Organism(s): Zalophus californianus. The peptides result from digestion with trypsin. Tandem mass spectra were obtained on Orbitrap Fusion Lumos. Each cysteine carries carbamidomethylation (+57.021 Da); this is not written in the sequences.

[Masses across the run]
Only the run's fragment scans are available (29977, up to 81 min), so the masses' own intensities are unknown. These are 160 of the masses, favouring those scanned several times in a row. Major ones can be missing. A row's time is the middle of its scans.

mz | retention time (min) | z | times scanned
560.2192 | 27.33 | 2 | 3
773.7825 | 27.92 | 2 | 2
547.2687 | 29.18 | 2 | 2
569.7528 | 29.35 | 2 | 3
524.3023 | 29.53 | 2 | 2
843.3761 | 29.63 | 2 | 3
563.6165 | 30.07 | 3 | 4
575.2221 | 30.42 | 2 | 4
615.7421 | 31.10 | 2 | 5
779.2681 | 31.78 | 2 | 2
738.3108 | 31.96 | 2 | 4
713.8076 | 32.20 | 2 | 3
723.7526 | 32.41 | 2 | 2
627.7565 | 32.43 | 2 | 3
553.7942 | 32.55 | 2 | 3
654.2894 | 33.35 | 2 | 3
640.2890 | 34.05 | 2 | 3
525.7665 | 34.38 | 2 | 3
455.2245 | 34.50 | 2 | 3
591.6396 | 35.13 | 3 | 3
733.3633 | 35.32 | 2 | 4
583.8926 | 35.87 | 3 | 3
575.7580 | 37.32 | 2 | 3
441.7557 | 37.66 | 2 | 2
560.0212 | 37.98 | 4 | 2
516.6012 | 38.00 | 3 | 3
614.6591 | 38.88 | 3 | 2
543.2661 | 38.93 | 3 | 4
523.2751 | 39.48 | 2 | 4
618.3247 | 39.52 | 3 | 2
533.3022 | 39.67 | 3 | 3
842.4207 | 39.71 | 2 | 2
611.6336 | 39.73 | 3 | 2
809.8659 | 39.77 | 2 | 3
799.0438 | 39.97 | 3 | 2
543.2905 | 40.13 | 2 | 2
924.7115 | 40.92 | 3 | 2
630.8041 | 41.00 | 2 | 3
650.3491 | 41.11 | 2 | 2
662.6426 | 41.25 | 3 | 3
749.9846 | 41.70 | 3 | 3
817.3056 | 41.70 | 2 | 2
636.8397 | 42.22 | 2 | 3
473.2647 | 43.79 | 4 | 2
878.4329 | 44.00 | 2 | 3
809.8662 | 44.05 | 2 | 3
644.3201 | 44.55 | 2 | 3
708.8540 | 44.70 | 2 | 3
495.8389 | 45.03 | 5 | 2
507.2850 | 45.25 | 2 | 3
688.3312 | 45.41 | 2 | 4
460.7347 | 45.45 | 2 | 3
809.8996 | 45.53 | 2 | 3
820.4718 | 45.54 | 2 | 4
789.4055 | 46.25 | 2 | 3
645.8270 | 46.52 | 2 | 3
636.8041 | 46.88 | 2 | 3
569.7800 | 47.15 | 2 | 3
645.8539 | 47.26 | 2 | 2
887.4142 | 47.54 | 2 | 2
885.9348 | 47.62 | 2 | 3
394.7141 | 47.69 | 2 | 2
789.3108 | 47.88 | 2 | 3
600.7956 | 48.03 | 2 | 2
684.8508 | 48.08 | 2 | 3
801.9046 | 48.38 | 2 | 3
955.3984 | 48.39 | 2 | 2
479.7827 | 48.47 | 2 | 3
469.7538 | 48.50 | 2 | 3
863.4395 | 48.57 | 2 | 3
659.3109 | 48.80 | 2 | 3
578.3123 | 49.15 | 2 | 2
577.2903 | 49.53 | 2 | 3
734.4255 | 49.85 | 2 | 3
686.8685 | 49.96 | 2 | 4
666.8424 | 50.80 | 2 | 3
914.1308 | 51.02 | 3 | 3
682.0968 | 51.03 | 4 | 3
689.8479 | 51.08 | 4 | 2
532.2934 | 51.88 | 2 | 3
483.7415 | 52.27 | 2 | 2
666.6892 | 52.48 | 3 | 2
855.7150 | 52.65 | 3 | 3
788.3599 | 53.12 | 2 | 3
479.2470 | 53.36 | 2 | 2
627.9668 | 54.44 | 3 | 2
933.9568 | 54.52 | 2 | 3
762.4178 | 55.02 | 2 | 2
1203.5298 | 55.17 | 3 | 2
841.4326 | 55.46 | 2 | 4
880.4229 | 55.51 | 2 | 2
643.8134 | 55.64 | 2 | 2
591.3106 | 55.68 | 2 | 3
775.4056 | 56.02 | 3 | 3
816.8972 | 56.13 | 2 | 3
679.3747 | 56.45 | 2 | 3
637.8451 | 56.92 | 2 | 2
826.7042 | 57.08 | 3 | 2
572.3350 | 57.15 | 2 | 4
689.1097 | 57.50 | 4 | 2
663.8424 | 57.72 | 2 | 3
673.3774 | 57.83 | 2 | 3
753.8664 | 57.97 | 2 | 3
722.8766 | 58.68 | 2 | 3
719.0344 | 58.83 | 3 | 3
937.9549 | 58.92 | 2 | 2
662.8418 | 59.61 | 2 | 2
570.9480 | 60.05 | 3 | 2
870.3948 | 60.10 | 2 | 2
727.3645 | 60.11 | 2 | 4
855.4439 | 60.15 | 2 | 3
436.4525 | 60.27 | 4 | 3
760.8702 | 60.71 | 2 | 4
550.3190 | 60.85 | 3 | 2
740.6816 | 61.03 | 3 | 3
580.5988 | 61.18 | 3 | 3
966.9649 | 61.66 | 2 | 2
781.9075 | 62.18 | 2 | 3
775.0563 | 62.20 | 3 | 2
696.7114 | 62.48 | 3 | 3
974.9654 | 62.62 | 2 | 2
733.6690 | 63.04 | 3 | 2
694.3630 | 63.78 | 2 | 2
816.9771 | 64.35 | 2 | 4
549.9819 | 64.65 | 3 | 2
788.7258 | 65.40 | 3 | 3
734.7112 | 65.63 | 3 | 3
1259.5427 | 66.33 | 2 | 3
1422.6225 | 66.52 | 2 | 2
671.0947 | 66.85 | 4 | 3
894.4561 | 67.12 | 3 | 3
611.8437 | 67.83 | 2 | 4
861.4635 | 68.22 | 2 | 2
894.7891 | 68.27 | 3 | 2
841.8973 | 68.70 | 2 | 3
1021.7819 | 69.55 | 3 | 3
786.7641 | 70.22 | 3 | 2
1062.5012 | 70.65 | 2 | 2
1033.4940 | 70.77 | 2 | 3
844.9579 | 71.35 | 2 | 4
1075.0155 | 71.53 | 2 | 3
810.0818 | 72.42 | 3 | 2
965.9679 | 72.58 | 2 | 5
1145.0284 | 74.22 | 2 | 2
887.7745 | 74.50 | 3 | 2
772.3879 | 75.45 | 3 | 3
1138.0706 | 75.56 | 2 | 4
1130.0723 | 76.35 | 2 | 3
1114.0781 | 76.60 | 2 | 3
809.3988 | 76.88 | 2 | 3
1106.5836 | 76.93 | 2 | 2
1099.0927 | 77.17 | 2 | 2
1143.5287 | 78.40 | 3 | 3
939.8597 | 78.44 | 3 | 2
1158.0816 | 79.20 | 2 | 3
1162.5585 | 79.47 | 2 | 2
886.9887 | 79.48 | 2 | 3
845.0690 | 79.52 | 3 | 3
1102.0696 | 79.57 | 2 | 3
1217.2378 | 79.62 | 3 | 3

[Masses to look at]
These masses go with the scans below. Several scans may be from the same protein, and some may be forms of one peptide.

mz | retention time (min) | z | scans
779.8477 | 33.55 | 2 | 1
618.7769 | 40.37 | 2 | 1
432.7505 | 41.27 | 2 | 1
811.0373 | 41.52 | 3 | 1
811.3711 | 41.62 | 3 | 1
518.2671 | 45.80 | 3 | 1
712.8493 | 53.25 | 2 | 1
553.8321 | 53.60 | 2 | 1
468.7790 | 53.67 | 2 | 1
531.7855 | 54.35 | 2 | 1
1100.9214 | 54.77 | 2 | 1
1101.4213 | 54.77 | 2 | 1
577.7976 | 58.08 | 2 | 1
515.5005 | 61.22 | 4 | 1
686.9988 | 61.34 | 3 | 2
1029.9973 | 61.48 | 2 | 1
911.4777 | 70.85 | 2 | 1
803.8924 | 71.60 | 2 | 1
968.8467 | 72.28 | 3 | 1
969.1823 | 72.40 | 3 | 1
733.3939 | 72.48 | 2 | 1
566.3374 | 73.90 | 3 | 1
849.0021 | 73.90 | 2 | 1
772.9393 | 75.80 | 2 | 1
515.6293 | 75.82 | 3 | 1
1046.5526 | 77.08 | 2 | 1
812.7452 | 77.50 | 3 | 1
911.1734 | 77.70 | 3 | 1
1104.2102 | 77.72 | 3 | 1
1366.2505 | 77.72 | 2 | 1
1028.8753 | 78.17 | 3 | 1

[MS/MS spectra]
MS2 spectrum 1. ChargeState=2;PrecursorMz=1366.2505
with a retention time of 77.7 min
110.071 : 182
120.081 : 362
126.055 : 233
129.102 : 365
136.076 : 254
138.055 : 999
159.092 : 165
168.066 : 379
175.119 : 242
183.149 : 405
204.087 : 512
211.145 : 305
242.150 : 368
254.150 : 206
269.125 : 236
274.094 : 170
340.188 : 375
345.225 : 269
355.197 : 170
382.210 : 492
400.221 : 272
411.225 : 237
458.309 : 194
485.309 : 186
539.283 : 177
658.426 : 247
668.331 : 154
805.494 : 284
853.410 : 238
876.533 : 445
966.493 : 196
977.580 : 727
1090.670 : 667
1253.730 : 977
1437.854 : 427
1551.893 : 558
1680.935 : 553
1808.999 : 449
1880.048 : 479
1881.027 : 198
Proposed sequence: LQGTLPIEAQENALYLTAFTVIGIR
Estimated confidence: very strong, 99%
Other possibilities: -
Source protein: Complement C5 (C5, A0A6J2EZS2)
Interpreted peaks:
1253.730 → y11+
977.580 → y9+
1090.670 → y10+
1551.893 → y14+
1680.935 → y15+
382.210 → b4-H2O+
1880.048 → y17+
1808.999 → y16+
876.533 → y8+
1437.854 → y13+
183.149 → internal LP-CO
340.188 → internal PIE
242.150 → b2+
120.081 → immonium F
211.145 → internal LP
805.494 → y7+
400.221 → b4+
345.225 → y3+
136.076 → immonium Y
658.426 → y6+
175.119 → y1+
411.225 → internal PIEA
458.309 → y4+
539.283 → internal PIEAQ
668.331 → internal PIEAQE

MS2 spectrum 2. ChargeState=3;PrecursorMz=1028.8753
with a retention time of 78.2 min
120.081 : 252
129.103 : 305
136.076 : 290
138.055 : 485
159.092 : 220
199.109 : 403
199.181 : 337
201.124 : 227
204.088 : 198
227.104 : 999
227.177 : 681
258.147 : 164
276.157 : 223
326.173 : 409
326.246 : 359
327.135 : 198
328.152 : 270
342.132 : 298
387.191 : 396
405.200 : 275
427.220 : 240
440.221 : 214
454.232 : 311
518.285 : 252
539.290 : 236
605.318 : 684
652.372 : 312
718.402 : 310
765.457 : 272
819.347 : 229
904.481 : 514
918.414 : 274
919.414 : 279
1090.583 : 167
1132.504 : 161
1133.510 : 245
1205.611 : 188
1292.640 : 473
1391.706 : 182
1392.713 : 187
Proposed sequence: LLVYYIVTGEQTAELVSDSVWLSIEEK
Estimated confidence: very strong, 99%
Other possibilities: -
Source protein: Complement C5 (C5, A0A6J2EZS2)
Interpreted peaks:
605.318 → y5+
227.177 → b2+
904.481 → y7+
1292.640 → y11+
387.191 → y3-H2O+
326.246 → b3+
199.181 → a2+
652.372 → b5+
718.402 → y6+
129.103 → y1-H2O+
136.076 → immonium Y
405.200 → y3+
765.457 → b6+
518.285 → y4+
539.290 → internal LVYY
201.124 → internal VT
276.157 → y2+
159.092 → immonium W
440.221 → internal YYI
327.135 → internal YY
1205.611 → y10+
1392.713 → y12+ isotope
1391.706 → y12+
1090.583 → y9+
258.147 → y2-H2O+

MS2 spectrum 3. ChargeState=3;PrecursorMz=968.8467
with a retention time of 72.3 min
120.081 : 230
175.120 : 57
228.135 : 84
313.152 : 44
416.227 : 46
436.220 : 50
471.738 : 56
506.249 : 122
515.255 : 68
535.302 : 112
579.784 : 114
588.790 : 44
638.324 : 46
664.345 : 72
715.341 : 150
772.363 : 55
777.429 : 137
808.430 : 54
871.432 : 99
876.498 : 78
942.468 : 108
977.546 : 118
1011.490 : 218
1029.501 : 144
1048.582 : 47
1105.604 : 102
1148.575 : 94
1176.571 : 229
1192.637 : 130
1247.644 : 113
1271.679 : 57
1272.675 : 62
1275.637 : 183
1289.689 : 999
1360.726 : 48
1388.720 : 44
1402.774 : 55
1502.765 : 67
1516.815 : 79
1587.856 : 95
Proposed sequence: SATRPSDGVASFVINLPSGATVLEFNVR
Estimated confidence: very strong, 99%
Other possibilities: -
Source protein: Complement C5 (C5, A0A6J2EZS2)
Interpreted peaks:
1289.689 → y12+
120.081 → immonium F
1176.571 → b12+
1011.490 → b11-H2O+
1275.637 → b13+
715.341 → b7+
1029.501 → b11+
777.429 → y6+
1192.637 → y11+
506.249 → b11-H2O++
977.546 → y8+
579.784 → b12-H2O++
1247.644 → a13+
535.302 → y4+
942.468 → b10+
1105.604 → y10+
871.432 → b9+
1148.575 → a12+
228.135 → internal IN
1516.815 → y14+
876.498 → y7+
664.345 → y5+
515.255 → b11++
1502.765 → b15+
1272.675 → y12-NH3+
1271.679 → y12-H2O+
175.120 → y1+
471.738 → b10++
772.363 → b8+
1402.774 → y13+
808.430 → b16++
436.220 → b9++
1360.726 → a14+
1048.582 → y9+
416.227 → b4+
638.324 → b13++
313.152 → internal PSGA
588.790 → b12++
1388.720 → b14+

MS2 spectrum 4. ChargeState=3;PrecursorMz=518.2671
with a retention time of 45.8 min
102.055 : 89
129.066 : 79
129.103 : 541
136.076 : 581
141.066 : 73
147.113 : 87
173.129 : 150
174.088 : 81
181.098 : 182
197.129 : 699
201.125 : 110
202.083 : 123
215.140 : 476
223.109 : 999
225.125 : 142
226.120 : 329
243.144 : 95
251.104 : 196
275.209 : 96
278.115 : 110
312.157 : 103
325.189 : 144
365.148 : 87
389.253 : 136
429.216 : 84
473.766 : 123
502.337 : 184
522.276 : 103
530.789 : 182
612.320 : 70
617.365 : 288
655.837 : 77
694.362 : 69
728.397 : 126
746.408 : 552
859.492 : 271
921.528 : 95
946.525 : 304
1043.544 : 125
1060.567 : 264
Proposed sequence: ELSYNSLEDLNKK
Estimated confidence: very strong, 99%
Other possibilities: -
Source protein: Complement C5 (C5, A0A6J2EZS2)
Interpreted peaks:
223.109 → internal SY-CO
136.076 → immonium Y
746.408 → y6+
129.103 → y1-H2O+
215.140 → a2+
946.525 → y8+
617.365 → y5+
859.492 → y7+
1060.567 → y9+
251.104 → internal SY
502.337 → y4+
530.789 → y9++
173.129 → internal LS-CO
225.125 → b2-H2O+
389.253 → y3+
728.397 → y6-H2O+
1043.544 → y9-NH3+
473.766 → y8++
202.083 → internal NS
278.115 → internal YN
201.125 → internal LS
522.276 → y9-NH3++
312.157 → b3-H2O+
275.209 → y2+
102.055 → a1+
147.113 → y1+
365.148 → internal SYN
174.088 → internal NS-CO
655.837 → y11++
612.320 → y10++

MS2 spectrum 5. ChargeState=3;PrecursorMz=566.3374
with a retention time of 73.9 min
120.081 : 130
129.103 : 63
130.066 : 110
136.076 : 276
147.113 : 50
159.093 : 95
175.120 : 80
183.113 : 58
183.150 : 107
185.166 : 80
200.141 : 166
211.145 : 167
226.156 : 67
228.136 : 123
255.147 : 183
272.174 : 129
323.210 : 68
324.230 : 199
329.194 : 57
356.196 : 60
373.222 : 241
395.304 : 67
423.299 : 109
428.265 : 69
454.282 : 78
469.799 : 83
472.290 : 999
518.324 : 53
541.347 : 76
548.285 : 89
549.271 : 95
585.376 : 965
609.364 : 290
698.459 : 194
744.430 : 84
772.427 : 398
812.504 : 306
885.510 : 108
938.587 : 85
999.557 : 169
Proposed sequence: PLLVGEYLNIIVTPR
Estimated confidence: very strong, 99%
Other possibilities: -
Source protein: Complement C5 (C5, A0A6J2EZS2)
Interpreted peaks:
472.290 → y4+
585.376 → y5+
772.427 → b7+
812.504 → y7+
609.364 → b6+
136.076 → immonium Y
373.222 → y3+
324.230 → b3+
698.459 → y6+
255.147 → y2-NH3+
999.557 → b9+
211.145 → b2+
272.174 → y2+
228.136 → y4-NH3++
423.299 → b4+
885.510 → b8+
183.150 → a2+
744.430 → a7+
175.120 → y1+
454.282 → y4-H2O+
395.304 → a4+
356.196 → y3-NH3+

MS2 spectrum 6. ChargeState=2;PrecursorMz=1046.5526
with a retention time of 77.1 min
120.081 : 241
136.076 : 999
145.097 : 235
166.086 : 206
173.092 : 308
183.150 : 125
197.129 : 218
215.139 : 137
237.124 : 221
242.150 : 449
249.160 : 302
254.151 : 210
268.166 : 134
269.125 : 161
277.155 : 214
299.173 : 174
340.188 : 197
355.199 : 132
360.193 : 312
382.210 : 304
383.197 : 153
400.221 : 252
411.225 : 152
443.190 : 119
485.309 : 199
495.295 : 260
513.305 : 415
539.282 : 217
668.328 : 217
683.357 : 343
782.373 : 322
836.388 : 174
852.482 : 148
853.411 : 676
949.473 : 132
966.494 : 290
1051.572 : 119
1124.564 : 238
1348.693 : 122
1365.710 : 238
Proposed sequence: LQGTLPIEAQENALYLTAF
Estimated confidence: very strong, 99%
Other possibilities: -
Source protein: Complement C5 (C5, A0A6J2EZS2)
Interpreted peaks:
136.076 → immonium Y
242.150 → b2+
513.305 → b5+
173.092 → internal TA
382.210 → b4-H2O+
249.160 → internal LY-CO
495.295 → b5-H2O+
400.221 → b4+
120.081 → immonium F
1365.710 → b13+
145.097 → internal TA-CO
237.124 → y2+
197.129 → internal TL-H2O
539.282 → internal PIEAQ
668.328 → internal PIEAQE
277.155 → internal LY
166.086 → y1+
485.309 → a5+
340.188 → internal PIE
299.173 → b3+
383.197 → b4-NH3+
411.225 → internal PIEA
852.482 → b8+
215.139 → internal TL
1348.693 → b13-NH3+
443.190 → internal AQEN
1051.572 → b10+

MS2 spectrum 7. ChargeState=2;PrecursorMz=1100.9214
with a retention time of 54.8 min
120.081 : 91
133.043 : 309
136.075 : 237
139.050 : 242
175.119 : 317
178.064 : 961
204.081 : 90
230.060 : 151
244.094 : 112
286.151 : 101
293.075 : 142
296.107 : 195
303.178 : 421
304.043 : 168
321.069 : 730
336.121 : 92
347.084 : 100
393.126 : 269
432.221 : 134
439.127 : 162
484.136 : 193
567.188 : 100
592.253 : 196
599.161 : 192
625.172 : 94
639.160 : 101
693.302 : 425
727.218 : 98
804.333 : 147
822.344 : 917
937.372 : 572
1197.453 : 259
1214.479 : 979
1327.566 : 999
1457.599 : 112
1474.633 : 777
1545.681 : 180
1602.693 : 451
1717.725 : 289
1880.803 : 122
Proposed sequence: CCYDGAFLNYDETCEQR
Estimated confidence: very strong, 99%
Other possibilities: -
Source protein: Complement C5 (C5, A0A6J2EZS2)
Interpreted peaks:
1327.566 → y10+
1214.479 → y9+
822.344 → y6+
1474.633 → y11+
321.069 → b2+
937.372 → y7+
1602.693 → y13+
693.302 → y5+
303.178 → y2+
175.119 → y1+
133.043 → a1+
1717.725 → y14+
1197.453 → y9-NH3+
136.075 → immonium Y
592.253 → y4+
484.136 → b3+
599.161 → b4+
1545.681 → y12+
439.127 → internal CYD
804.333 → y6-H2O+
293.075 → a2+
432.221 → y3+
1880.803 → y15+
1457.599 → y11-NH3+
244.094 → internal DGA
286.151 → y2-NH3+
727.218 → b6+
336.121 → internal YDG
120.081 → immonium F

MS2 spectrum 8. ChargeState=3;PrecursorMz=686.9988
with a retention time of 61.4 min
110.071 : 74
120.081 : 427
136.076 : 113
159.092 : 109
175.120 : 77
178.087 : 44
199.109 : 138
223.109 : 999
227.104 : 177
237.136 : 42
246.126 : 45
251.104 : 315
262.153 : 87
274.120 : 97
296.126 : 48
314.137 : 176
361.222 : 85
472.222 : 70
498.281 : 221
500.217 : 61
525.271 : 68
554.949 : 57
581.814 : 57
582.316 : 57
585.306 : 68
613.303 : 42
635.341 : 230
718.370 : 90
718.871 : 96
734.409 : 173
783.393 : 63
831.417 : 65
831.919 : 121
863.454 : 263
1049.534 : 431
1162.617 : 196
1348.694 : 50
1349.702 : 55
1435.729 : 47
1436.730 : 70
Proposed sequence: SYFPESWLWEVHHVSR
Estimated confidence: very strong, 99%
Other possibilities: -
Source protein: Complement C5 (C5, A0A6J2EZS2)
Interpreted peaks:
223.109 → a2+
1049.534 → y8+
120.081 → immonium F
251.104 → b2+
863.454 → y7+
635.341 → y5+
498.281 → y4+
1162.617 → y9+
227.104 → internal PE
314.137 → internal PES
734.409 → y6+
199.109 → internal PE-CO
831.919 → y13++ isotope
136.076 → immonium Y
159.092 → immonium W
274.120 → internal SW
718.871 → y11++ isotope
718.370 → y11++
262.153 → y2+
361.222 → y3+
175.120 → y1+
110.071 → immonium H
1436.730 → y11+ isotope
525.271 → y8++
831.417 → y13++
500.217 → internal PESW
582.316 → y9++ isotope
581.814 → y9++
1349.702 → y10+ isotope
1348.694 → y10+
296.126 → internal PES-H2O
1435.729 → y11+
246.126 → internal SW-CO
237.136 → internal VH
613.303 → internal PESWL

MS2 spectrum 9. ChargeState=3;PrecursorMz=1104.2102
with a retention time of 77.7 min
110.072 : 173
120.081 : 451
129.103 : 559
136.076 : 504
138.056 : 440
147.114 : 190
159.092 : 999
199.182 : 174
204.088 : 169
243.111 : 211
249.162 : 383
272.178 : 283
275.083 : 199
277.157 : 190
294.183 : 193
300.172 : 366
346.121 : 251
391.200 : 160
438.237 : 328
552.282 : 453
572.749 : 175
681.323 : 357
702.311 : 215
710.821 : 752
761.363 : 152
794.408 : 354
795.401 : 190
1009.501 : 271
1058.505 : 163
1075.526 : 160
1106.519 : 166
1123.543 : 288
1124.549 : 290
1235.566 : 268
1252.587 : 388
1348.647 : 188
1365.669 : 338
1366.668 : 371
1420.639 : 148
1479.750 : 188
Proposed sequence: YINQNQNSICNALLWLIENSQLENGSFK
Estimated confidence: very strong, 99%
Other possibilities: -
Source protein: Complement C5 (C5, A0A6J2EZS2)
Interpreted peaks:
159.092 → immonium W
129.103 → y1-H2O+
136.076 → immonium Y
552.282 → y5+
120.081 → immonium F
1252.587 → y11+
249.162 → a2+
1366.668 → y12+ isotope
300.172 → internal LW
681.323 → y6+
794.408 → y7+
1365.669 → y12+
438.237 → y4+
1124.549 → y10+ isotope
1123.543 → y10+
272.178 → internal LW-CO
1009.501 → y9+
346.121 → internal CNA
243.111 → internal NQ
275.083 → internal CN
294.183 → y2+
277.157 → b2+
147.114 → y1+
1348.647 → y12-NH3+
1106.519 → y10-NH3+
1058.505 → b9-NH3+
391.200 → b3+
1075.526 → b9+
761.363 → b6+
1420.639 → b12+

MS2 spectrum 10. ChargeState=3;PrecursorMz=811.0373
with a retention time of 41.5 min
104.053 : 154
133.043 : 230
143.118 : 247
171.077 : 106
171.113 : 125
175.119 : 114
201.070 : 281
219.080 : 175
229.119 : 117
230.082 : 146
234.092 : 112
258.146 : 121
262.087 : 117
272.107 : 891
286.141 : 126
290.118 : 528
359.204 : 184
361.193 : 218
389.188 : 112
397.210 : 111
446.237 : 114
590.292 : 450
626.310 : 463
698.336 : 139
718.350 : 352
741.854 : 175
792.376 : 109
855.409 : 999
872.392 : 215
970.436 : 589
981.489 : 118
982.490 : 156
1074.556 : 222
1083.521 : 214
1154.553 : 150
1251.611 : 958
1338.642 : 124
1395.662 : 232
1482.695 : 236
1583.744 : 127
Proposed sequence: MSAVEGICTSGSPAIDHQGSSPSR
Estimated confidence: very strong, 99%
Other possibilities: -
Source protein: Complement C5 (C5, A0A6J2EZS2)
Interpreted peaks:
855.409 → y8+
1251.611 → y12+
272.107 → b3-H2O+
970.436 → y9+
290.118 → b3+
626.310 → y12++
590.292 → y6+
718.350 → y7+
201.070 → b2-H2O+
143.118 → internal AV-CO
1482.695 → y15+
1395.662 → y14+
133.043 → immonium C(cam)
361.193 → a4+
872.392 → y17++
1083.521 → y10+
359.204 → y3+
741.854 → y15++
219.080 → b2+
104.053 → immonium M
1154.553 → y11+
698.336 → y14++
1583.744 → y16+
286.141 → internal VEG
171.113 → internal AV
1338.642 → y13+
258.146 → internal SAV
229.119 → internal VE
262.087 → internal CT
446.237 → y4+
175.119 → y1+
234.092 → internal CT-CO
389.188 → b4+
397.210 → internal PAID
792.376 → y16++

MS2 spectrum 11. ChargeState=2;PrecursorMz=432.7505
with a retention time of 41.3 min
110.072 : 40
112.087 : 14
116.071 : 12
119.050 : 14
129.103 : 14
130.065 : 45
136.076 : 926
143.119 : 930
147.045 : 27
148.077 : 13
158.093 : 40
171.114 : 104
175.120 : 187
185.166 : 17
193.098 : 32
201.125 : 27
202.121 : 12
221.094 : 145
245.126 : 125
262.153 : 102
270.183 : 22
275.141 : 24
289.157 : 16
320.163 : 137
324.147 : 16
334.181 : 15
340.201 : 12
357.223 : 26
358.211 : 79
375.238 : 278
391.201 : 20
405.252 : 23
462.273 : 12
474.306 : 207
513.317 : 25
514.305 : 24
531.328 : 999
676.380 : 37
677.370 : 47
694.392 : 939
Proposed sequence: GIYGVISR
Estimated confidence: very strong, 99%
Other possibilities: -
Source protein: Complement C5 (C5, A0A6J2EZS2)
Interpreted peaks:
531.328 → y5+
694.392 → y6+
143.119 → a2+
136.076 → immonium Y
375.238 → y3+
474.306 → y4+
175.120 → y1+
221.094 → internal YG
320.163 → internal YGV
245.126 → y2-NH3+
171.114 → b2+
262.153 → y2+
358.211 → y3-NH3+
677.370 → y6-NH3+
158.093 → y1-NH3+
676.380 → y6-H2O+
193.098 → internal YG-CO
201.125 → internal IS
357.223 → y3-H2O+
513.317 → y5-H2O+
514.305 → y5-NH3+
270.183 → internal GVI
391.201 → b4+
334.181 → b3+
112.087 → immonium R-NH3

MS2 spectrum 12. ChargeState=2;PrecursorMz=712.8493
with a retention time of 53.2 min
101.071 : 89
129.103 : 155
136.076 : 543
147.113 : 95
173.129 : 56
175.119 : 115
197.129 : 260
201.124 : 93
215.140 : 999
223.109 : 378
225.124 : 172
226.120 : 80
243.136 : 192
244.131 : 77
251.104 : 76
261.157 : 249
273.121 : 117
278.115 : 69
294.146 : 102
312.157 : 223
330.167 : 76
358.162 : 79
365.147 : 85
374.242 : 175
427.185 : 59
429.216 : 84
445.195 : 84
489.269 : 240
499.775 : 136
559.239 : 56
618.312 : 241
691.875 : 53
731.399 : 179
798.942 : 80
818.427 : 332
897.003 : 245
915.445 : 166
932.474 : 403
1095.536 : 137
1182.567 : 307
Relative to scan 4, this peptide measures about 128.10 Da lighter. The peaks in common include that scan's y1+. Shifted by that mass: scan 4's y3+ to 261.157 (y2+ here), y4+ to 374.242 (y3+ here), y5+ to 489.269 (y4+ here), y6+ to 618.312 (y5+ here), y7+ to 731.399 (y6+ here).
Proposed sequence: ELSYNSLEDLNK
Estimated confidence: very strong, 99%
Other possibilities: -
Source protein: Complement C5 (C5, A0A6J2EZS2)
Interpreted peaks:
215.140 → a2+
136.076 → immonium Y
932.474 → y8+
223.109 → internal SY-CO
818.427 → y7+
1182.567 → y10+
261.157 → y2+
618.312 → y5+
489.269 → y4+
312.157 → b3-H2O+
243.136 → b2+
731.399 → y6+
374.242 → y3+
225.124 → b2-H2O+
915.445 → y8-NH3+
129.103 → y1-H2O+
1095.536 → y9+
147.113 → y1+
201.124 → internal LS
365.147 → internal SYN
445.195 → internal SLED
358.162 → internal LED
244.131 → y2-NH3+
251.104 → internal SY
330.167 → b3+
278.115 → internal YN
173.129 → internal LS-CO

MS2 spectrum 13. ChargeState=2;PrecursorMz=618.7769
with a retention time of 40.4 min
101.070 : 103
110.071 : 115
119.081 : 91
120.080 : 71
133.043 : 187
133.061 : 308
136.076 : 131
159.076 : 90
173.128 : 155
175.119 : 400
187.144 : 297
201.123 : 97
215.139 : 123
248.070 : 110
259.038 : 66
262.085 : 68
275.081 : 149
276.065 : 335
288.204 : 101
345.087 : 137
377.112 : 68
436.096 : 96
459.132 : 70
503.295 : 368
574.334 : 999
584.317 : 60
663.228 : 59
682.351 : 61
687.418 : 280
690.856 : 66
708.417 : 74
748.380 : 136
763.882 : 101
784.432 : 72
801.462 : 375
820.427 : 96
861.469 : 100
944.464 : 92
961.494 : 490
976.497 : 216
Proposed sequence: DCCNIASQLR
Estimated confidence: very strong, 99%
Other possibilities: -
Source protein: Complement C5 (C5, A0A6J2EZS2)
Interpreted peaks:
574.334 → y5+
961.494 → y8+
175.119 → y1+
801.462 → y7+
503.295 → y4+
276.065 → b2+
687.418 → y6+
133.043 → immonium C(cam)
275.081 → internal CN
248.070 → a2+
101.070 → immonium Q
288.204 → y2+
436.096 → b3+
944.464 → y8-NH3+
159.076 → internal AS
784.432 → y7-NH3+
663.228 → b5+

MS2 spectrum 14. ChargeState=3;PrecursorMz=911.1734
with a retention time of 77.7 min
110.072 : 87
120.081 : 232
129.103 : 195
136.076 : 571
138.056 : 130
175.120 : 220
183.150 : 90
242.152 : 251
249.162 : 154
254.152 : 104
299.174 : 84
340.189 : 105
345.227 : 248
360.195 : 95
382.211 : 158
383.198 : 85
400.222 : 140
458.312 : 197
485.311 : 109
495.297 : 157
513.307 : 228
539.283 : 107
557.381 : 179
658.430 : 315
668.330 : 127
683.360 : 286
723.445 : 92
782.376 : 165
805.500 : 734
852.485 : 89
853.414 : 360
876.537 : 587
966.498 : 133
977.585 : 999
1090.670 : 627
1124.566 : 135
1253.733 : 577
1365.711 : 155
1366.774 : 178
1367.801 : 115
The same neutral mass as scan 1, in a different charge state and at about the same time. The peaks in common include scan 1's y3+, y4+, y6+, y7+, y8+, y9+, y10+ and y11+.
Proposed sequence: LQGTLPIEAQENALYLTAFTVIGIR
Estimated confidence: very strong, 99%
Other possibilities: -
Source protein: Complement C5 (C5, A0A6J2EZS2)
Interpreted peaks:
977.585 → y9+
805.500 → y7+
1090.670 → y10+
876.537 → y8+
1253.733 → y11+
136.076 → immonium Y
658.430 → y6+
242.152 → b2+
345.227 → y3+
120.081 → immonium F
513.307 → b5+
175.120 → y1+
458.312 → y4+
557.381 → y5+
382.211 → b4-H2O+
495.297 → b5-H2O+
1365.711 → b13+
400.222 → b4+
668.330 → internal PIEAQE
485.311 → a5+
539.283 → internal PIEAQ
340.189 → internal PIE
723.445 → b7+
852.485 → b8+
383.198 → b4-NH3+
299.174 → b3+

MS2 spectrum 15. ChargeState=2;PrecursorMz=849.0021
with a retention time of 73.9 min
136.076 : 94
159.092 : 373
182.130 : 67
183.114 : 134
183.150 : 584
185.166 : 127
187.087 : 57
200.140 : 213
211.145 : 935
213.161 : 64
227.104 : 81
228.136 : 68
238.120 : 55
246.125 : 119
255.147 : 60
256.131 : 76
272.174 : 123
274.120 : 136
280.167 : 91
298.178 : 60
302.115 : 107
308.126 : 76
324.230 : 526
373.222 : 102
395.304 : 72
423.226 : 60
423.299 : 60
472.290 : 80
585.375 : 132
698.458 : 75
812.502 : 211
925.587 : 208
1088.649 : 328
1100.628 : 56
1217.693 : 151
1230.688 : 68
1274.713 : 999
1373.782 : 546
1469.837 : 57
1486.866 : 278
Same neutral mass as scan 5, in a different charge state and at about the same time. The peaks in common include scan 5's b3+, b4+, y2+, y3+, y4+, y5+, y6+ and y7+.
Proposed sequence: PLLVGEYLNIIVTPR
Estimated confidence: very strong, 99%
Other possibilities: -
Source protein: Complement C5 (C5, A0A6J2EZS2)
Interpreted peaks:
1274.713 → y11+
211.145 → b2+
183.150 → a2+
1373.782 → y12+
324.230 → b3+
1088.649 → y9+
1486.866 → y13+
200.140 → internal LN-CO
812.502 → y7+
925.587 → y8+
1217.693 → y10+
585.375 → y5+
185.166 → internal LV-CO
272.174 → y2+
373.222 → y3+
136.076 → immonium Y
280.167 → internal VTP-H2O
472.290 → y4+
698.458 → y6+
395.304 → a4+
228.136 → internal LN
213.161 → internal LV
423.299 → b4+
255.147 → y2-NH3+
298.178 → internal VTP
1469.837 → y13-NH3+

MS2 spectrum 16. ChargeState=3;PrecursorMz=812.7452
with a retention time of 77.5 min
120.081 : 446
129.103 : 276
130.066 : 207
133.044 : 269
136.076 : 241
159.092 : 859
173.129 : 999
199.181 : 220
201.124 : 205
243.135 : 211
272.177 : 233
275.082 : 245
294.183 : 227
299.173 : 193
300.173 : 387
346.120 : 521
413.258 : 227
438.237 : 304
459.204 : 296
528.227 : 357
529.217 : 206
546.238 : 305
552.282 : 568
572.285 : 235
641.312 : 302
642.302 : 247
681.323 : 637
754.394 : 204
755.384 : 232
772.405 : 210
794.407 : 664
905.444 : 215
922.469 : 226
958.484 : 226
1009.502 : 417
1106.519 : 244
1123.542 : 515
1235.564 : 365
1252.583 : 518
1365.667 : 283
Relative to scan 9, the neutral mass is about 874.39 Da lighter. Recurring here: that scan's y4+, y5+, y6+, y7+, y9+, y10+, y11+ and y12+. Moved by the same mass: scan 9's b9+ to 201.124 (b2+ here), b12+ to 546.238 (b5+ here).
Proposed sequence: SICNALLWLIENSQLENGSFK
Estimated confidence: very strong, 99%
Other possibilities: -
Source protein: Complement C5 (C5, A0A6J2EZS2)
Interpreted peaks:
173.129 → a2+
159.092 → immonium W
794.407 → y7+
681.323 → y6+
552.282 → y5+
346.120 → internal CNA
1252.583 → y11+
1123.542 → y10+
120.081 → immonium F
1009.502 → y9+
300.173 → internal LW
1235.564 → y11-NH3+
528.227 → b5-H2O+
546.238 → b5+
438.237 → y4+
641.312 → b6-H2O+
459.204 → internal ICNA
1365.667 → y12+
129.103 → y1-H2O+
133.044 → immonium C(cam)
275.082 → internal CN
1106.519 → y10-NH3+
272.177 → internal LW-CO
755.384 → b7-NH3+
294.183 → y2+
413.258 → internal LLW
922.469 → y8+
958.484 → b8+
905.444 → y8-NH3+
243.135 → internal IE
772.405 → b7+
201.124 → b2+
754.394 → b7-H2O+
299.173 → internal NAL

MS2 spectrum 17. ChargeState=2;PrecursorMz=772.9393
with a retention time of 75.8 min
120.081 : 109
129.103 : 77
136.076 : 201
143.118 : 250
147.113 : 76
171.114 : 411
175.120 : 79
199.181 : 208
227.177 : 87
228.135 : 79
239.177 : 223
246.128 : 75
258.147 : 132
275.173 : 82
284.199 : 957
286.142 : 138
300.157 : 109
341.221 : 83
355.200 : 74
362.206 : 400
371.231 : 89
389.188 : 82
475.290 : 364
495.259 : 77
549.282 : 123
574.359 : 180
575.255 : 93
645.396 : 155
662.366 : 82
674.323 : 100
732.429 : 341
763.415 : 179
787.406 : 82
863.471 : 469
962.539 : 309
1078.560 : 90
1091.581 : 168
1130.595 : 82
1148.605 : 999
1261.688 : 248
Proposed sequence: GLLIGEVMSAVLSQK
Estimated confidence: very strong, 99%
Other possibilities: -
Source protein: Complement C5 (C5, A0A6J2EZS2)
Interpreted peaks:
1148.605 → y11+
284.199 → b3+
863.471 → y8+
171.114 → b2+
362.206 → y3+
475.290 → y4+
732.429 → y7+
962.539 → y9+
143.118 → a2+
1261.688 → y12+
199.181 → internal LL-CO
574.359 → y5+
1091.581 → y10+
645.396 → y6+
286.142 → internal GEV
258.147 → y2-NH3+
300.157 → internal IGE
371.231 → internal SAVL
227.177 → internal LL
1130.595 → y11-H2O+
275.173 → y2+
389.188 → internal VMSA
129.103 → y1-H2O+
147.113 → y1+

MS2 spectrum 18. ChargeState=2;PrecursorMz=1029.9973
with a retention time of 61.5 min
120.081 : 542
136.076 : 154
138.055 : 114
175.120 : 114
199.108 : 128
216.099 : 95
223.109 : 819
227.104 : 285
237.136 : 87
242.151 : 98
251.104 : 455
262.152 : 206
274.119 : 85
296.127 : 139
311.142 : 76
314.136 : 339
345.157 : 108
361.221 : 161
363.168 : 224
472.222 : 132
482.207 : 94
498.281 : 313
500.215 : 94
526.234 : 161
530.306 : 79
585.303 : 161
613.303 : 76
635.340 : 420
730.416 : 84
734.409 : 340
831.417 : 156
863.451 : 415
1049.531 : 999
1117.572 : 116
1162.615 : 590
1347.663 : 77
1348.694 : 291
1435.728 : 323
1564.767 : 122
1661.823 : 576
Same neutral mass as scan 8, at another charge and at about the same time. Recurring here: that scan's y5+, y6+, y7+, y8+, y9+, y10+, y11+ and y13++.
Proposed sequence: SYFPESWLWEVHHVSR
Estimated confidence: very strong, 99%
Other possibilities: -
Source protein: Complement C5 (C5, A0A6J2EZS2)
Interpreted peaks:
1049.531 → y8+
223.109 → a2+
1162.615 → y9+
1661.823 → y13+
120.081 → immonium F
251.104 → b2+
635.340 → y5+
863.451 → y7+
734.409 → y6+
314.136 → internal PES
1435.728 → y11+
498.281 → y4+
1348.694 → y10+
227.104 → internal PE
262.152 → y2+
361.221 → y3+
831.417 → y13++
136.076 → immonium Y
296.127 → internal PES-H2O
199.108 → internal PE-CO
1564.767 → y12+
175.120 → y1+
500.215 → internal PESW
237.136 → internal VH
274.119 → internal SW
311.142 → internal YF
613.303 → internal PESWL

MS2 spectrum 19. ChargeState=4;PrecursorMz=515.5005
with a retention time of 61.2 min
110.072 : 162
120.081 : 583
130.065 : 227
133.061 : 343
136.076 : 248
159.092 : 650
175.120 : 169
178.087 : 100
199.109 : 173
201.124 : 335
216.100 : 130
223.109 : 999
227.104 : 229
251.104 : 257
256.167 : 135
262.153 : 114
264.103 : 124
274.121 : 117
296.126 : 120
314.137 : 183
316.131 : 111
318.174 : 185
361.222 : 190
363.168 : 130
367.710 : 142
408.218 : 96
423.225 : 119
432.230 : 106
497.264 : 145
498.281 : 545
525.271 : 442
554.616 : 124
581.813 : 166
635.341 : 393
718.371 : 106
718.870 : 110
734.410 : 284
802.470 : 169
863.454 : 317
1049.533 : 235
Same neutral mass as scan 8, at another charge and at about the same time. Shared peaks include scan 8's y4+, y5+, y6+, y7+, y8+, y8++, y9++ and y11++.
Proposed sequence: SYFPESWLWEVHHVSR
Estimated confidence: very strong, 99%
Other possibilities: -
Source protein: Complement C5 (C5, A0A6J2EZS2)
Interpreted peaks:
223.109 → a2+
159.092 → immonium W
120.081 → immonium F
498.281 → y4+
525.271 → y8++
635.341 → y5+
863.454 → y7+
734.410 → y6+
251.104 → b2+
136.076 → immonium Y
1049.533 → y8+
227.104 → internal PE
361.222 → y3+
318.174 → y5++
314.137 → internal PES
199.109 → internal PE-CO
175.120 → y1+
581.813 → y9++
110.072 → immonium H
367.710 → y6++
554.616 → y13+++
296.126 → internal PES-H2O
423.225 → y7-H2O++
274.121 → internal SW
262.153 → y2+
316.131 → internal WE
718.870 → y11++ isotope
718.371 → y11++
432.230 → y7++

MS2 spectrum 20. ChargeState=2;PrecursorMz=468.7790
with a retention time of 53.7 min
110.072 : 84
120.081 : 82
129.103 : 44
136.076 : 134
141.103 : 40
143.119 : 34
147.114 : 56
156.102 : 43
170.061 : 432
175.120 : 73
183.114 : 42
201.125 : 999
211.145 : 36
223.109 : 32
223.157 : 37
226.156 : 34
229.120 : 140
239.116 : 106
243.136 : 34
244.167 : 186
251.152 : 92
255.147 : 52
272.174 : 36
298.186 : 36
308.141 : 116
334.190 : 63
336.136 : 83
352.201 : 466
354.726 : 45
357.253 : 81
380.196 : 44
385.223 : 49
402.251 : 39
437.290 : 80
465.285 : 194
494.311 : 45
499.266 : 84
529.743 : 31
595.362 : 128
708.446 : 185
Proposed sequence: DILTHLPK
Estimated confidence: very strong, 99%
Other possibilities: -
Source protein: Complement C5 (C5, A0A6J2EZS2)
Interpreted peaks:
201.125 → a2+
352.201 → internal LTH
465.285 → internal ILTH
244.167 → y2+
708.446 → y6+
229.120 → b2+
595.362 → y5+
239.116 → internal TH
251.152 → internal HL
110.072 → immonium H
357.253 → y3+
334.190 → internal LTH-H2O
147.114 → y1+
354.726 → y6++
494.311 → y4+
129.103 → y1-H2O+
223.157 → internal HL-CO
211.145 → internal LP
298.186 → y5++
226.156 → y2-H2O+

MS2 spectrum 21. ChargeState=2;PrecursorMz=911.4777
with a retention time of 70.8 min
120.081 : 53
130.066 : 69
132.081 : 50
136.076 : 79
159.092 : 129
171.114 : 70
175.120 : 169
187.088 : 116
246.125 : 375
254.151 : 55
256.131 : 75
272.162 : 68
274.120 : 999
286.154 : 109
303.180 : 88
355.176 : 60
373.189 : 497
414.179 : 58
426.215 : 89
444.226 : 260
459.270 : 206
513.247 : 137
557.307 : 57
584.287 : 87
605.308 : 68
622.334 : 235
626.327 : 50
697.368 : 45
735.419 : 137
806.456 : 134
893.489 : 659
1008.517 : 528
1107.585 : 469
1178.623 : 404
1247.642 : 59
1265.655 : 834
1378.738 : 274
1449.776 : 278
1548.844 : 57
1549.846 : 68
Proposed sequence: SWVALSAVDSAIYGVQR
Estimated confidence: very strong, 99%
Other possibilities: -
Source protein: Complement C5 (C5, A0A6J2EZS2)
Interpreted peaks:
274.120 → b2+
1265.655 → y12+
893.489 → y8+
1008.517 → y9+
373.189 → b3+
1107.585 → y10+
1178.623 → y11+
246.125 → a2+
1449.776 → y14+
1378.738 → y13+
444.226 → b4+
622.334 → y5+
459.270 → y4+
175.120 → y1+
735.419 → y6+
806.456 → y7+
159.092 → immonium W
286.154 → y2-NH3+
426.215 → b4-H2O+
303.180 → y2+
136.076 → immonium Y
171.114 → internal VA
272.162 → internal ALS
605.308 → y5-NH3+
1549.846 → y15+ isotope
355.176 → b3-H2O+
1247.642 → y12-H2O+
557.307 → b5+
1548.844 → y15+
254.151 → internal ALS-H2O
626.327 → b6-H2O+
697.368 → b7-H2O+

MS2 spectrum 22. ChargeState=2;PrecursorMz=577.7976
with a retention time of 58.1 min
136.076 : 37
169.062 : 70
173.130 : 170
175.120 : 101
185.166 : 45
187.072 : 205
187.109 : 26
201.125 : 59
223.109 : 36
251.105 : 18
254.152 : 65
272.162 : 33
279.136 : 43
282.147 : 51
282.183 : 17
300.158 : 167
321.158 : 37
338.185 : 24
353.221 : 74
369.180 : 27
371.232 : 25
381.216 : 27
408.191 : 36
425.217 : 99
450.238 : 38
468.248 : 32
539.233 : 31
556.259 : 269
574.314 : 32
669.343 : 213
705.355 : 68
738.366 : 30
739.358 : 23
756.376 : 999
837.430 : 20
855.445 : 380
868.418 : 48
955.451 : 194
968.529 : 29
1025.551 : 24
Proposed sequence: EGLVSIMSYR
Estimated confidence: very strong, 99%
Other possibilities: -
Source protein: Complement C5 (C5, A0A6J2EZS2)
Interpreted peaks:
756.376 → y6+
855.445 → y7+
556.259 → y4+
669.343 → y5+
187.072 → b2+
173.130 → internal SI-CO
300.158 → b3+
175.120 → y1+
425.217 → y3+
169.062 → b2-H2O+
201.125 → internal SI
282.147 → b3-H2O+
321.158 → y2-NH3+
136.076 → immonium Y
408.191 → y3-NH3+
223.109 → internal SY-CO
272.162 → a3+
468.248 → b5-H2O+
539.233 → y4-NH3+
738.366 → y6-H2O+
968.529 → y8+
381.216 → b4-H2O+
187.109 → internal VS
1025.551 → y9+
338.185 → y2+
837.430 → y7-H2O+
251.105 → internal SY

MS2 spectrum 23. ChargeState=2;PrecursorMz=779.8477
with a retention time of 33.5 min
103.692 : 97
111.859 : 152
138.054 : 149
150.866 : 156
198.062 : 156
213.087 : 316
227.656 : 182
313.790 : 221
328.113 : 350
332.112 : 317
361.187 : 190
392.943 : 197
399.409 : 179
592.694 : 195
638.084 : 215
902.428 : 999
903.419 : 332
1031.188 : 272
Proposed sequence: TDDPDLPEENQASK
Estimated confidence: weak, 60%
Other possibilities: something unlisted - weak, 40%
Source protein: Complement C5 (C5, A0A6J2EZS2), if the peptide is right
Interpreted peaks:
902.428 → y8+
328.113 → internal DDP
332.112 → b3+

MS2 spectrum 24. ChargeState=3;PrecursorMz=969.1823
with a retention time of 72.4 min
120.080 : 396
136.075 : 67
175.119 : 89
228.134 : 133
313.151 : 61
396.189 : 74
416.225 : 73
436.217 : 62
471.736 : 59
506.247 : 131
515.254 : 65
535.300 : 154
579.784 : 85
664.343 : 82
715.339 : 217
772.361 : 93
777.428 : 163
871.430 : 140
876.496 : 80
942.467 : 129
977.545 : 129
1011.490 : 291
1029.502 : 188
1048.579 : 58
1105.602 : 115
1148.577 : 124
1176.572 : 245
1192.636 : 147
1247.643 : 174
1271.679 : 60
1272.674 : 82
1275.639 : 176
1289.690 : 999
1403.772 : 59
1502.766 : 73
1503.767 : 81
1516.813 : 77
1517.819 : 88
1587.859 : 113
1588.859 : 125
Proposed sequence: SATRPSDGVASFVINLPSGATVLEFNVR with an M+1 precursor
Estimated confidence: very strong, 99%
Other possibilities: -
Source protein: Complement C5 (C5, A0A6J2EZS2)
Interpreted peaks:
1289.690 → y12+
120.080 → immonium F
1011.490 → b11-H2O+
1176.572 → b12+
715.339 → b7+
1029.502 → b11+
1275.639 → b13+
1247.643 → a13+
777.428 → y6+
535.300 → y4+
1192.636 → y11+
871.430 → b9+
228.134 → internal IN
506.247 → b11-H2O++
942.467 → b10+
977.545 → y8+
1148.577 → a12+
1105.602 → y10+
772.361 → b8+
175.119 → y1+
1517.819 → y14+ isotope
579.784 → b12-H2O++
1272.674 → y12-H2O+ isotope
664.343 → y5+
1503.767 → b15+ isotope
876.496 → y7+
1516.813 → y14+
1502.766 → b15+
416.225 → b4+
515.254 → b11++
436.217 → b9++
313.151 → internal PSGA
1271.679 → y12-H2O+
471.736 → b10++
1048.579 → y9+

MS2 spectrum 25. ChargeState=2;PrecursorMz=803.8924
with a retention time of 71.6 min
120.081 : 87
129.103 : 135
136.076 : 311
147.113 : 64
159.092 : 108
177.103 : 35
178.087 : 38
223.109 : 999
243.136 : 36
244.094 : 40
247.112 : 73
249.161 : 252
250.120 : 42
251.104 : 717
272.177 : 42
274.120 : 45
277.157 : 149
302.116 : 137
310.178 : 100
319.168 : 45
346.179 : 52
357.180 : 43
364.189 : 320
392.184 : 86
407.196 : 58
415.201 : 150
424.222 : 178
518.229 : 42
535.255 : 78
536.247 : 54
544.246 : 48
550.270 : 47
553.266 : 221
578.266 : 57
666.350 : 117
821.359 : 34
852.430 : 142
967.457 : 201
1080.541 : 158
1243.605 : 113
Proposed sequence: SYLYIDWIENYK
Estimated confidence: very strong, 99%
Other possibilities: -
Source protein: Complement C5 (C5, A0A6J2EZS2)
Interpreted peaks:
223.109 → a2+
251.104 → b2+
364.189 → b3+
136.076 → immonium Y
249.161 → internal YL-CO
553.266 → y4+
967.457 → y7+
424.222 → y3+
1080.541 → y8+
415.201 → internal IDW
277.157 → internal YL
852.430 → y6+
302.116 → internal DW
129.103 → y1-H2O+
666.350 → y5+
1243.605 → y9+
159.092 → immonium W
310.178 → y2+
392.184 → internal YID
535.255 → y4-H2O+
147.113 → y1+
407.196 → y3-NH3+
578.266 → internal YIDW
346.179 → b3-H2O+
544.246 → internal DWIE
274.120 → internal DW-CO
357.180 → internal IEN
244.094 → internal EN
243.136 → internal IE

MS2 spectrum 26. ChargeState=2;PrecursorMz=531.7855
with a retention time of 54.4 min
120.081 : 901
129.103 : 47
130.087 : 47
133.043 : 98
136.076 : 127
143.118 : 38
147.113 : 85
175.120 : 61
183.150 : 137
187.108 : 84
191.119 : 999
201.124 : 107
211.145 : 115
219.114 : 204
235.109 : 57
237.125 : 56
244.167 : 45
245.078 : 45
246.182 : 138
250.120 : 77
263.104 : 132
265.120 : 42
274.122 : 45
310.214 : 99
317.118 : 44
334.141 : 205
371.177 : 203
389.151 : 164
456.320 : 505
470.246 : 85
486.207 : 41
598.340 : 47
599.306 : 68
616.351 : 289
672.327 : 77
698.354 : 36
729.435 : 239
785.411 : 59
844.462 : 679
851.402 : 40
Proposed sequence: AFDICPIVK
Estimated confidence: very strong, 99%
Other possibilities: -
Source protein: Complement C5 (C5, A0A6J2EZS2)
Interpreted peaks:
191.119 → a2+
120.081 → immonium F
844.462 → y7+
456.320 → y4+
616.351 → y5+
729.435 → y6+
334.141 → b3+
219.114 → b2+
371.177 → internal ICP
389.151 → internal DIC
246.182 → y2+
183.150 → internal PI-CO
263.104 → internal FD
211.145 → internal PI
310.214 → internal PIV
133.043 → immonium C(cam)
470.246 → internal CPIV
147.113 → y1+
235.109 → internal FD-CO
129.103 → y1-H2O+
130.087 → y1-NH3+
274.122 → internal IC
486.207 → internal DICP

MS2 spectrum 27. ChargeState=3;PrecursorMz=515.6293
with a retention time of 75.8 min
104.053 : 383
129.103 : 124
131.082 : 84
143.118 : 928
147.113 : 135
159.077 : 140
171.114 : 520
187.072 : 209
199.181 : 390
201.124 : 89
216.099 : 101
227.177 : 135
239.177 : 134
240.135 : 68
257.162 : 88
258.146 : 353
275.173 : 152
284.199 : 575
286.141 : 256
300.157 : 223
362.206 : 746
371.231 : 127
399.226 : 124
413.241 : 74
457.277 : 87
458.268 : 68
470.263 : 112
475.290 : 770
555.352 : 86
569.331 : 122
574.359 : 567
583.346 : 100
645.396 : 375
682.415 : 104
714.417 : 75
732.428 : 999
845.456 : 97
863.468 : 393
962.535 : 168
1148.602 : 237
The same neutral mass as scan 17, at another charge and at about the same time. The peaks in common include scan 17's y3+, y4+, y5+, y6+, y7+, y8+, y9+ and y11+.
Proposed sequence: GLLIGEVMSAVLSQK
Estimated confidence: very strong, 99%
Other possibilities: -
Source protein: Complement C5 (C5, A0A6J2EZS2)
Interpreted peaks:
732.428 → y7+
143.118 → a2+
475.290 → y4+
362.206 → y3+
284.199 → b3+
574.359 → y5+
171.114 → b2+
863.468 → y8+
199.181 → internal LL-CO
104.053 → immonium M
645.396 → y6+
258.146 → y2-NH3+
286.141 → internal GEV
1148.602 → y11+
300.157 → internal IGE
187.072 → internal GE
962.535 → y9+
275.173 → y2+
159.077 → internal SA
147.113 → y1+
227.177 → internal LL
371.231 → internal SAVL
399.226 → internal IGEV
129.103 → y1-H2O+
682.415 → b7+
216.099 → internal SQ
583.346 → b6+
845.456 → y8-H2O+
201.124 → internal LS
257.162 → y2-H2O+
457.277 → y4-H2O+
555.352 → a6+
131.082 → internal SA-CO
714.417 → y7-H2O+
413.241 → internal LIGE
458.268 → y4-NH3+

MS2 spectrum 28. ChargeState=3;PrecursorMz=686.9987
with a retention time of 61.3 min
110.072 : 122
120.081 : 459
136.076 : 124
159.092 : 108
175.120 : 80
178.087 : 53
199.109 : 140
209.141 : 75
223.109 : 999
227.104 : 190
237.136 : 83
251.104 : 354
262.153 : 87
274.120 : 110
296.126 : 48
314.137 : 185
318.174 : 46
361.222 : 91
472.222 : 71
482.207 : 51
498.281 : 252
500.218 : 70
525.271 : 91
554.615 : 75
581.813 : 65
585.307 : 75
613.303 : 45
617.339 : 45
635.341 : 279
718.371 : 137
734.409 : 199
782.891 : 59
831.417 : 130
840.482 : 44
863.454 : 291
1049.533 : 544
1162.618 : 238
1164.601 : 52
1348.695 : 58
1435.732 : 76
The same precursor as scan 8 and at about the same time. The peaks in common include scan 8's y8+, y8++, y9+, y9++, y10+, y11+, y11++ and y13++.
Proposed sequence: SYFPESWLWEVHHVSR
Estimated confidence: very strong, 99%
Other possibilities: -
Source protein: Complement C5 (C5, A0A6J2EZS2)
Interpreted peaks:
223.109 → a2+
1049.533 → y8+
120.081 → immonium F
251.104 → b2+
863.454 → y7+
635.341 → y5+
498.281 → y4+
1162.618 → y9+
734.409 → y6+
227.104 → internal PE
314.137 → internal PES
199.109 → internal PE-CO
718.371 → y11++
831.417 → y13++
136.076 → immonium Y
110.072 → immonium H
274.120 → internal SW
159.092 → immonium W
525.271 → y8++
361.222 → y3+
262.153 → y2+
237.136 → internal VH
175.120 → y1+
1435.732 → y11+
554.615 → y13+++
209.141 → internal VH-CO
500.218 → internal PESW
581.813 → y9++
782.891 → y12++
1348.695 → y10+
296.126 → internal PES-H2O
318.174 → y5++
613.303 → internal PESWL

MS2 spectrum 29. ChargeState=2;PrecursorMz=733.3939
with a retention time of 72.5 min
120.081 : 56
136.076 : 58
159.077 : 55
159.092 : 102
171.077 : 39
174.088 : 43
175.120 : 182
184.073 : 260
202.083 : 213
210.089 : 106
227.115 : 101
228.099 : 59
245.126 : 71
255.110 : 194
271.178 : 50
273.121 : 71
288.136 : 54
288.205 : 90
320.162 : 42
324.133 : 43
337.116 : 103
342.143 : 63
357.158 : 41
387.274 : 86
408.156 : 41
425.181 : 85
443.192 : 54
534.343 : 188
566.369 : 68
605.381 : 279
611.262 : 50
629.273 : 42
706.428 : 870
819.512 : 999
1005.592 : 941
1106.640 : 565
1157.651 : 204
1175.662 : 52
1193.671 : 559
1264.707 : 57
Proposed sequence: GGSASTWLTAFVLR
Estimated confidence: very strong, 99%
Other possibilities: -
Source protein: Complement C5 (C5, A0A6J2EZS2)
Interpreted peaks:
819.512 → y7+
1005.592 → y8+
706.428 → y6+
1106.640 → y9+
1193.671 → y10+
605.381 → y5+
184.073 → b3-H2O+
202.083 → b3+
255.110 → b4-H2O+
534.343 → y4+
175.120 → y1+
159.092 → immonium W
288.205 → y2+
387.274 → y3+
273.121 → b4+
245.126 → a4+
342.143 → b5-H2O+
1264.707 → y11+
120.081 → immonium F
159.077 → internal SA
288.136 → internal TW
443.192 → b6-H2O+
1175.662 → y10-H2O+
271.178 → y2-NH3+
174.088 → a3+
629.273 → b7-H2O+
320.162 → internal TAF

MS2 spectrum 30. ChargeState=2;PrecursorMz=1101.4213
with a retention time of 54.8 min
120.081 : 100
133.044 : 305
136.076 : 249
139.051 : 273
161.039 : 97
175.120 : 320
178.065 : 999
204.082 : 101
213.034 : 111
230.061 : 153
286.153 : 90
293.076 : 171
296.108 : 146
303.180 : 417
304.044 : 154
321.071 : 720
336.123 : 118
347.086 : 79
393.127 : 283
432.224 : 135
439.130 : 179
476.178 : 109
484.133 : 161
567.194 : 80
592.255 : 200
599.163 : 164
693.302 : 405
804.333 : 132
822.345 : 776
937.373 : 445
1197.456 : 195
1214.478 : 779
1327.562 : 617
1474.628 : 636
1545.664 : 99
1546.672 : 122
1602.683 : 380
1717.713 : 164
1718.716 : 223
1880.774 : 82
Proposed sequence: CCYDGAFLNYDETCEQR with an M+1 precursor
Estimated confidence: very strong, 99%
Other possibilities: -
Source protein: Complement C5 (C5, A0A6J2EZS2)
Interpreted peaks:
1214.478 → y9+
822.345 → y6+
321.071 → b2+
1474.628 → y11+
1327.562 → y10+
937.373 → y7+
303.180 → y2+
693.302 → y5+
1602.683 → y13+
175.120 → y1+
133.044 → a1+
136.076 → immonium Y
1718.716 → y14+ isotope
592.255 → y4+
1197.456 → y9-NH3+
439.130 → internal CYD
293.076 → a2+
599.163 → b4+
1717.713 → y14+
484.133 → b3+
432.224 → y3+
804.333 → y6-H2O+
1546.672 → y12+ isotope
336.123 → internal YDG
120.081 → immonium F
1545.664 → y12+
286.153 → y2-NH3+
1880.774 → y15+

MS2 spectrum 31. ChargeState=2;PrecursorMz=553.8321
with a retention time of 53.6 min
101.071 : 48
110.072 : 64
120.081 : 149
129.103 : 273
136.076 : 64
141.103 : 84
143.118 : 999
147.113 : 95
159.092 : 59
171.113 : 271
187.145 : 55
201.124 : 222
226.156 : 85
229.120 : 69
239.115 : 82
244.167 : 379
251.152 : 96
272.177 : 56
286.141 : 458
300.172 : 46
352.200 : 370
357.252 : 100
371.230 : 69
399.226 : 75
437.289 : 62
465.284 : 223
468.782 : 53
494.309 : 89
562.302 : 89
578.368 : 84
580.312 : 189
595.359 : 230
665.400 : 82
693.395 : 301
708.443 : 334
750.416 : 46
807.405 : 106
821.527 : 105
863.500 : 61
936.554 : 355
Against scan 20, this peptide measures about 170.11 Da heavier. Recurring here: scan 20's y1+, y2+, y3+, y4+, y5+ and y6+. Moved by the same mass: scan 20's b2+ to 399.226 (b4+ here).
Proposed sequence: GIDILTHLPK
Estimated confidence: very strong, 99%
Other possibilities: -
Source protein: Complement C5 (C5, A0A6J2EZS2)
Interpreted peaks:
143.118 → a2+
286.141 → b3+
244.167 → y2+
352.200 → internal LTH
936.554 → y8+
708.443 → y6+
129.103 → y1-H2O+
171.113 → b2+
595.359 → y5+
465.284 → internal ILTH
201.124 → internal ID-CO
821.527 → y7+
357.252 → y3+
251.152 → internal HL
147.113 → y1+
494.309 → y4+
226.156 → y2-H2O+
239.115 → internal TH
399.226 → b4+
371.230 → a4+
229.120 → internal ID
110.072 → immonium H
863.500 → b8+
468.782 → y8++
750.416 → b7+

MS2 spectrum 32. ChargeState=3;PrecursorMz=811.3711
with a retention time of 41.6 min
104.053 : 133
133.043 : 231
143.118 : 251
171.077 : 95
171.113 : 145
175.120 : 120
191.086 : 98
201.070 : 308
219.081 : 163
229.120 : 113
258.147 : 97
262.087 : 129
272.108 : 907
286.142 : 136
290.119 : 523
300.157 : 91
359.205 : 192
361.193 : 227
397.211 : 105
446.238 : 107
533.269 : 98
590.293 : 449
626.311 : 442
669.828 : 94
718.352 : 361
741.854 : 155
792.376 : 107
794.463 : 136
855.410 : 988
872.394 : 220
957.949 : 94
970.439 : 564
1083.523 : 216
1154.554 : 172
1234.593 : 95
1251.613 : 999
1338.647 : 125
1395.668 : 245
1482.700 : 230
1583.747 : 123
Proposed sequence: MSAVEGICTSGSPAIDHQGSSPSR with an M+1 precursor
Estimated confidence: very strong, 99%
Other possibilities: -
Source protein: Complement C5 (C5, A0A6J2EZS2)
Interpreted peaks:
1251.613 → y12+
855.410 → y8+
272.108 → b3-H2O+
970.439 → y9+
290.119 → b3+
590.293 → y6+
626.311 → y12++
718.352 → y7+
201.070 → b2-H2O+
143.118 → internal AV-CO
1395.668 → y14+
133.043 → immonium C(cam)
1482.700 → y15+
872.394 → y17++
1083.523 → y10+
359.205 → y3+
1154.554 → y11+
219.081 → b2+
741.854 → y15++
171.113 → internal AV
286.142 → internal VEG
104.053 → immonium M
262.087 → internal CT
1338.647 → y13+
1583.747 → y16+
175.120 → y1+
229.120 → internal VE
446.238 → y4+
792.376 → y16++
397.211 → internal PAID
191.086 → a2+
533.269 → y5+
258.147 → internal SAV
1234.593 → y12-NH3+
669.828 → y13++
300.157 → internal AVE

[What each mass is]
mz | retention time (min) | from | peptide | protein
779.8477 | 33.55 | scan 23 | TDDPDLPEENQASK (uncertain) | Complement C5 (A0A6J2EZS2), if the peptide is right
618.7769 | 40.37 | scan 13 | DCCNIASQLR | Complement C5 (A0A6J2EZS2)
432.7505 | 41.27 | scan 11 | GIYGVISR | Complement C5 (A0A6J2EZS2)
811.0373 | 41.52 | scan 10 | MSAVEGICTSGSPAIDHQGSSPSR | Complement C5 (A0A6J2EZS2)
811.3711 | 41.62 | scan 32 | MSAVEGICTSGSPAIDHQGSSPSR with an M+1 precursor | Complement C5 (A0A6J2EZS2)
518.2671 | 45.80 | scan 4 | ELSYNSLEDLNKK | Complement C5 (A0A6J2EZS2)
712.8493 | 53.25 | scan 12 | ELSYNSLEDLNK | Complement C5 (A0A6J2EZS2)
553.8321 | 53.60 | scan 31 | GIDILTHLPK | Complement C5 (A0A6J2EZS2)
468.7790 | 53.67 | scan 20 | DILTHLPK | Complement C5 (A0A6J2EZS2)
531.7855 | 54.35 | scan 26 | AFDICPIVK | Complement C5 (A0A6J2EZS2)
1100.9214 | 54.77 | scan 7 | CCYDGAFLNYDETCEQR | Complement C5 (A0A6J2EZS2)
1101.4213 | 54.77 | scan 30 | CCYDGAFLNYDETCEQR with an M+1 precursor | Complement C5 (A0A6J2EZS2)
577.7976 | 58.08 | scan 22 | EGLVSIMSYR | Complement C5 (A0A6J2EZS2)
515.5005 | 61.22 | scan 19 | SYFPESWLWEVHHVSR | Complement C5 (A0A6J2EZS2)
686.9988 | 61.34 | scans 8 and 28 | SYFPESWLWEVHHVSR | Complement C5 (A0A6J2EZS2)
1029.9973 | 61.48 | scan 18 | SYFPESWLWEVHHVSR | Complement C5 (A0A6J2EZS2)
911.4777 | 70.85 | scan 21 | SWVALSAVDSAIYGVQR | Complement C5 (A0A6J2EZS2)
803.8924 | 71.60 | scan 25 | SYLYIDWIENYK | Complement C5 (A0A6J2EZS2)
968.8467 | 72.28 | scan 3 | SATRPSDGVASFVINLPSGATVLEFNVR | Complement C5 (A0A6J2EZS2)
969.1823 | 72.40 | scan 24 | SATRPSDGVASFVINLPSGATVLEFNVR with an M+1 precursor | Complement C5 (A0A6J2EZS2)
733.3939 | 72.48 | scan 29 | GGSASTWLTAFVLR | Complement C5 (A0A6J2EZS2)
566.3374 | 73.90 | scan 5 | PLLVGEYLNIIVTPR | Complement C5 (A0A6J2EZS2)
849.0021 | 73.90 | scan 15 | PLLVGEYLNIIVTPR | Complement C5 (A0A6J2EZS2)
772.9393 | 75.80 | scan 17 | GLLIGEVMSAVLSQK | Complement C5 (A0A6J2EZS2)
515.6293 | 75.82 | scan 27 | GLLIGEVMSAVLSQK | Complement C5 (A0A6J2EZS2)
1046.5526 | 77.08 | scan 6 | LQGTLPIEAQENALYLTAF | Complement C5 (A0A6J2EZS2)
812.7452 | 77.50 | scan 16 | SICNALLWLIENSQLENGSFK | Complement C5 (A0A6J2EZS2)
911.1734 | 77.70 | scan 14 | LQGTLPIEAQENALYLTAFTVIGIR | Complement C5 (A0A6J2EZS2)
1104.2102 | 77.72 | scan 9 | YINQNQNSICNALLWLIENSQLENGSFK | Complement C5 (A0A6J2EZS2)
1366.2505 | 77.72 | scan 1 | LQGTLPIEAQENALYLTAFTVIGIR | Complement C5 (A0A6J2EZS2)
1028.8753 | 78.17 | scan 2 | LLVYYIVTGEQTAELVSDSVWLSIEEK | Complement C5 (A0A6J2EZS2)

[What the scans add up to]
- Scans 1, 2, 3, 4, 5, 6, 7, 8, 9, 10, 11, 12, 13, 14, 15, 16, 17, 18, 19, 20, 21, 22, 24, 25, 26, 27, 28, 29, 30, 31 and 32: 22 peptides of Complement C5 (C5, A0A6J2EZS2). These scans cover residues 309-321, 409-436, 463-489, 540-566, 598-614, 698-714, 730-739, 767-782, 859-882, 948-955, 981-1005, 1051-1060, 1071-1084, 1092-1119, 1129-1153 and 1155-1163 of its 1679 residues. Scan 23 may belong here too.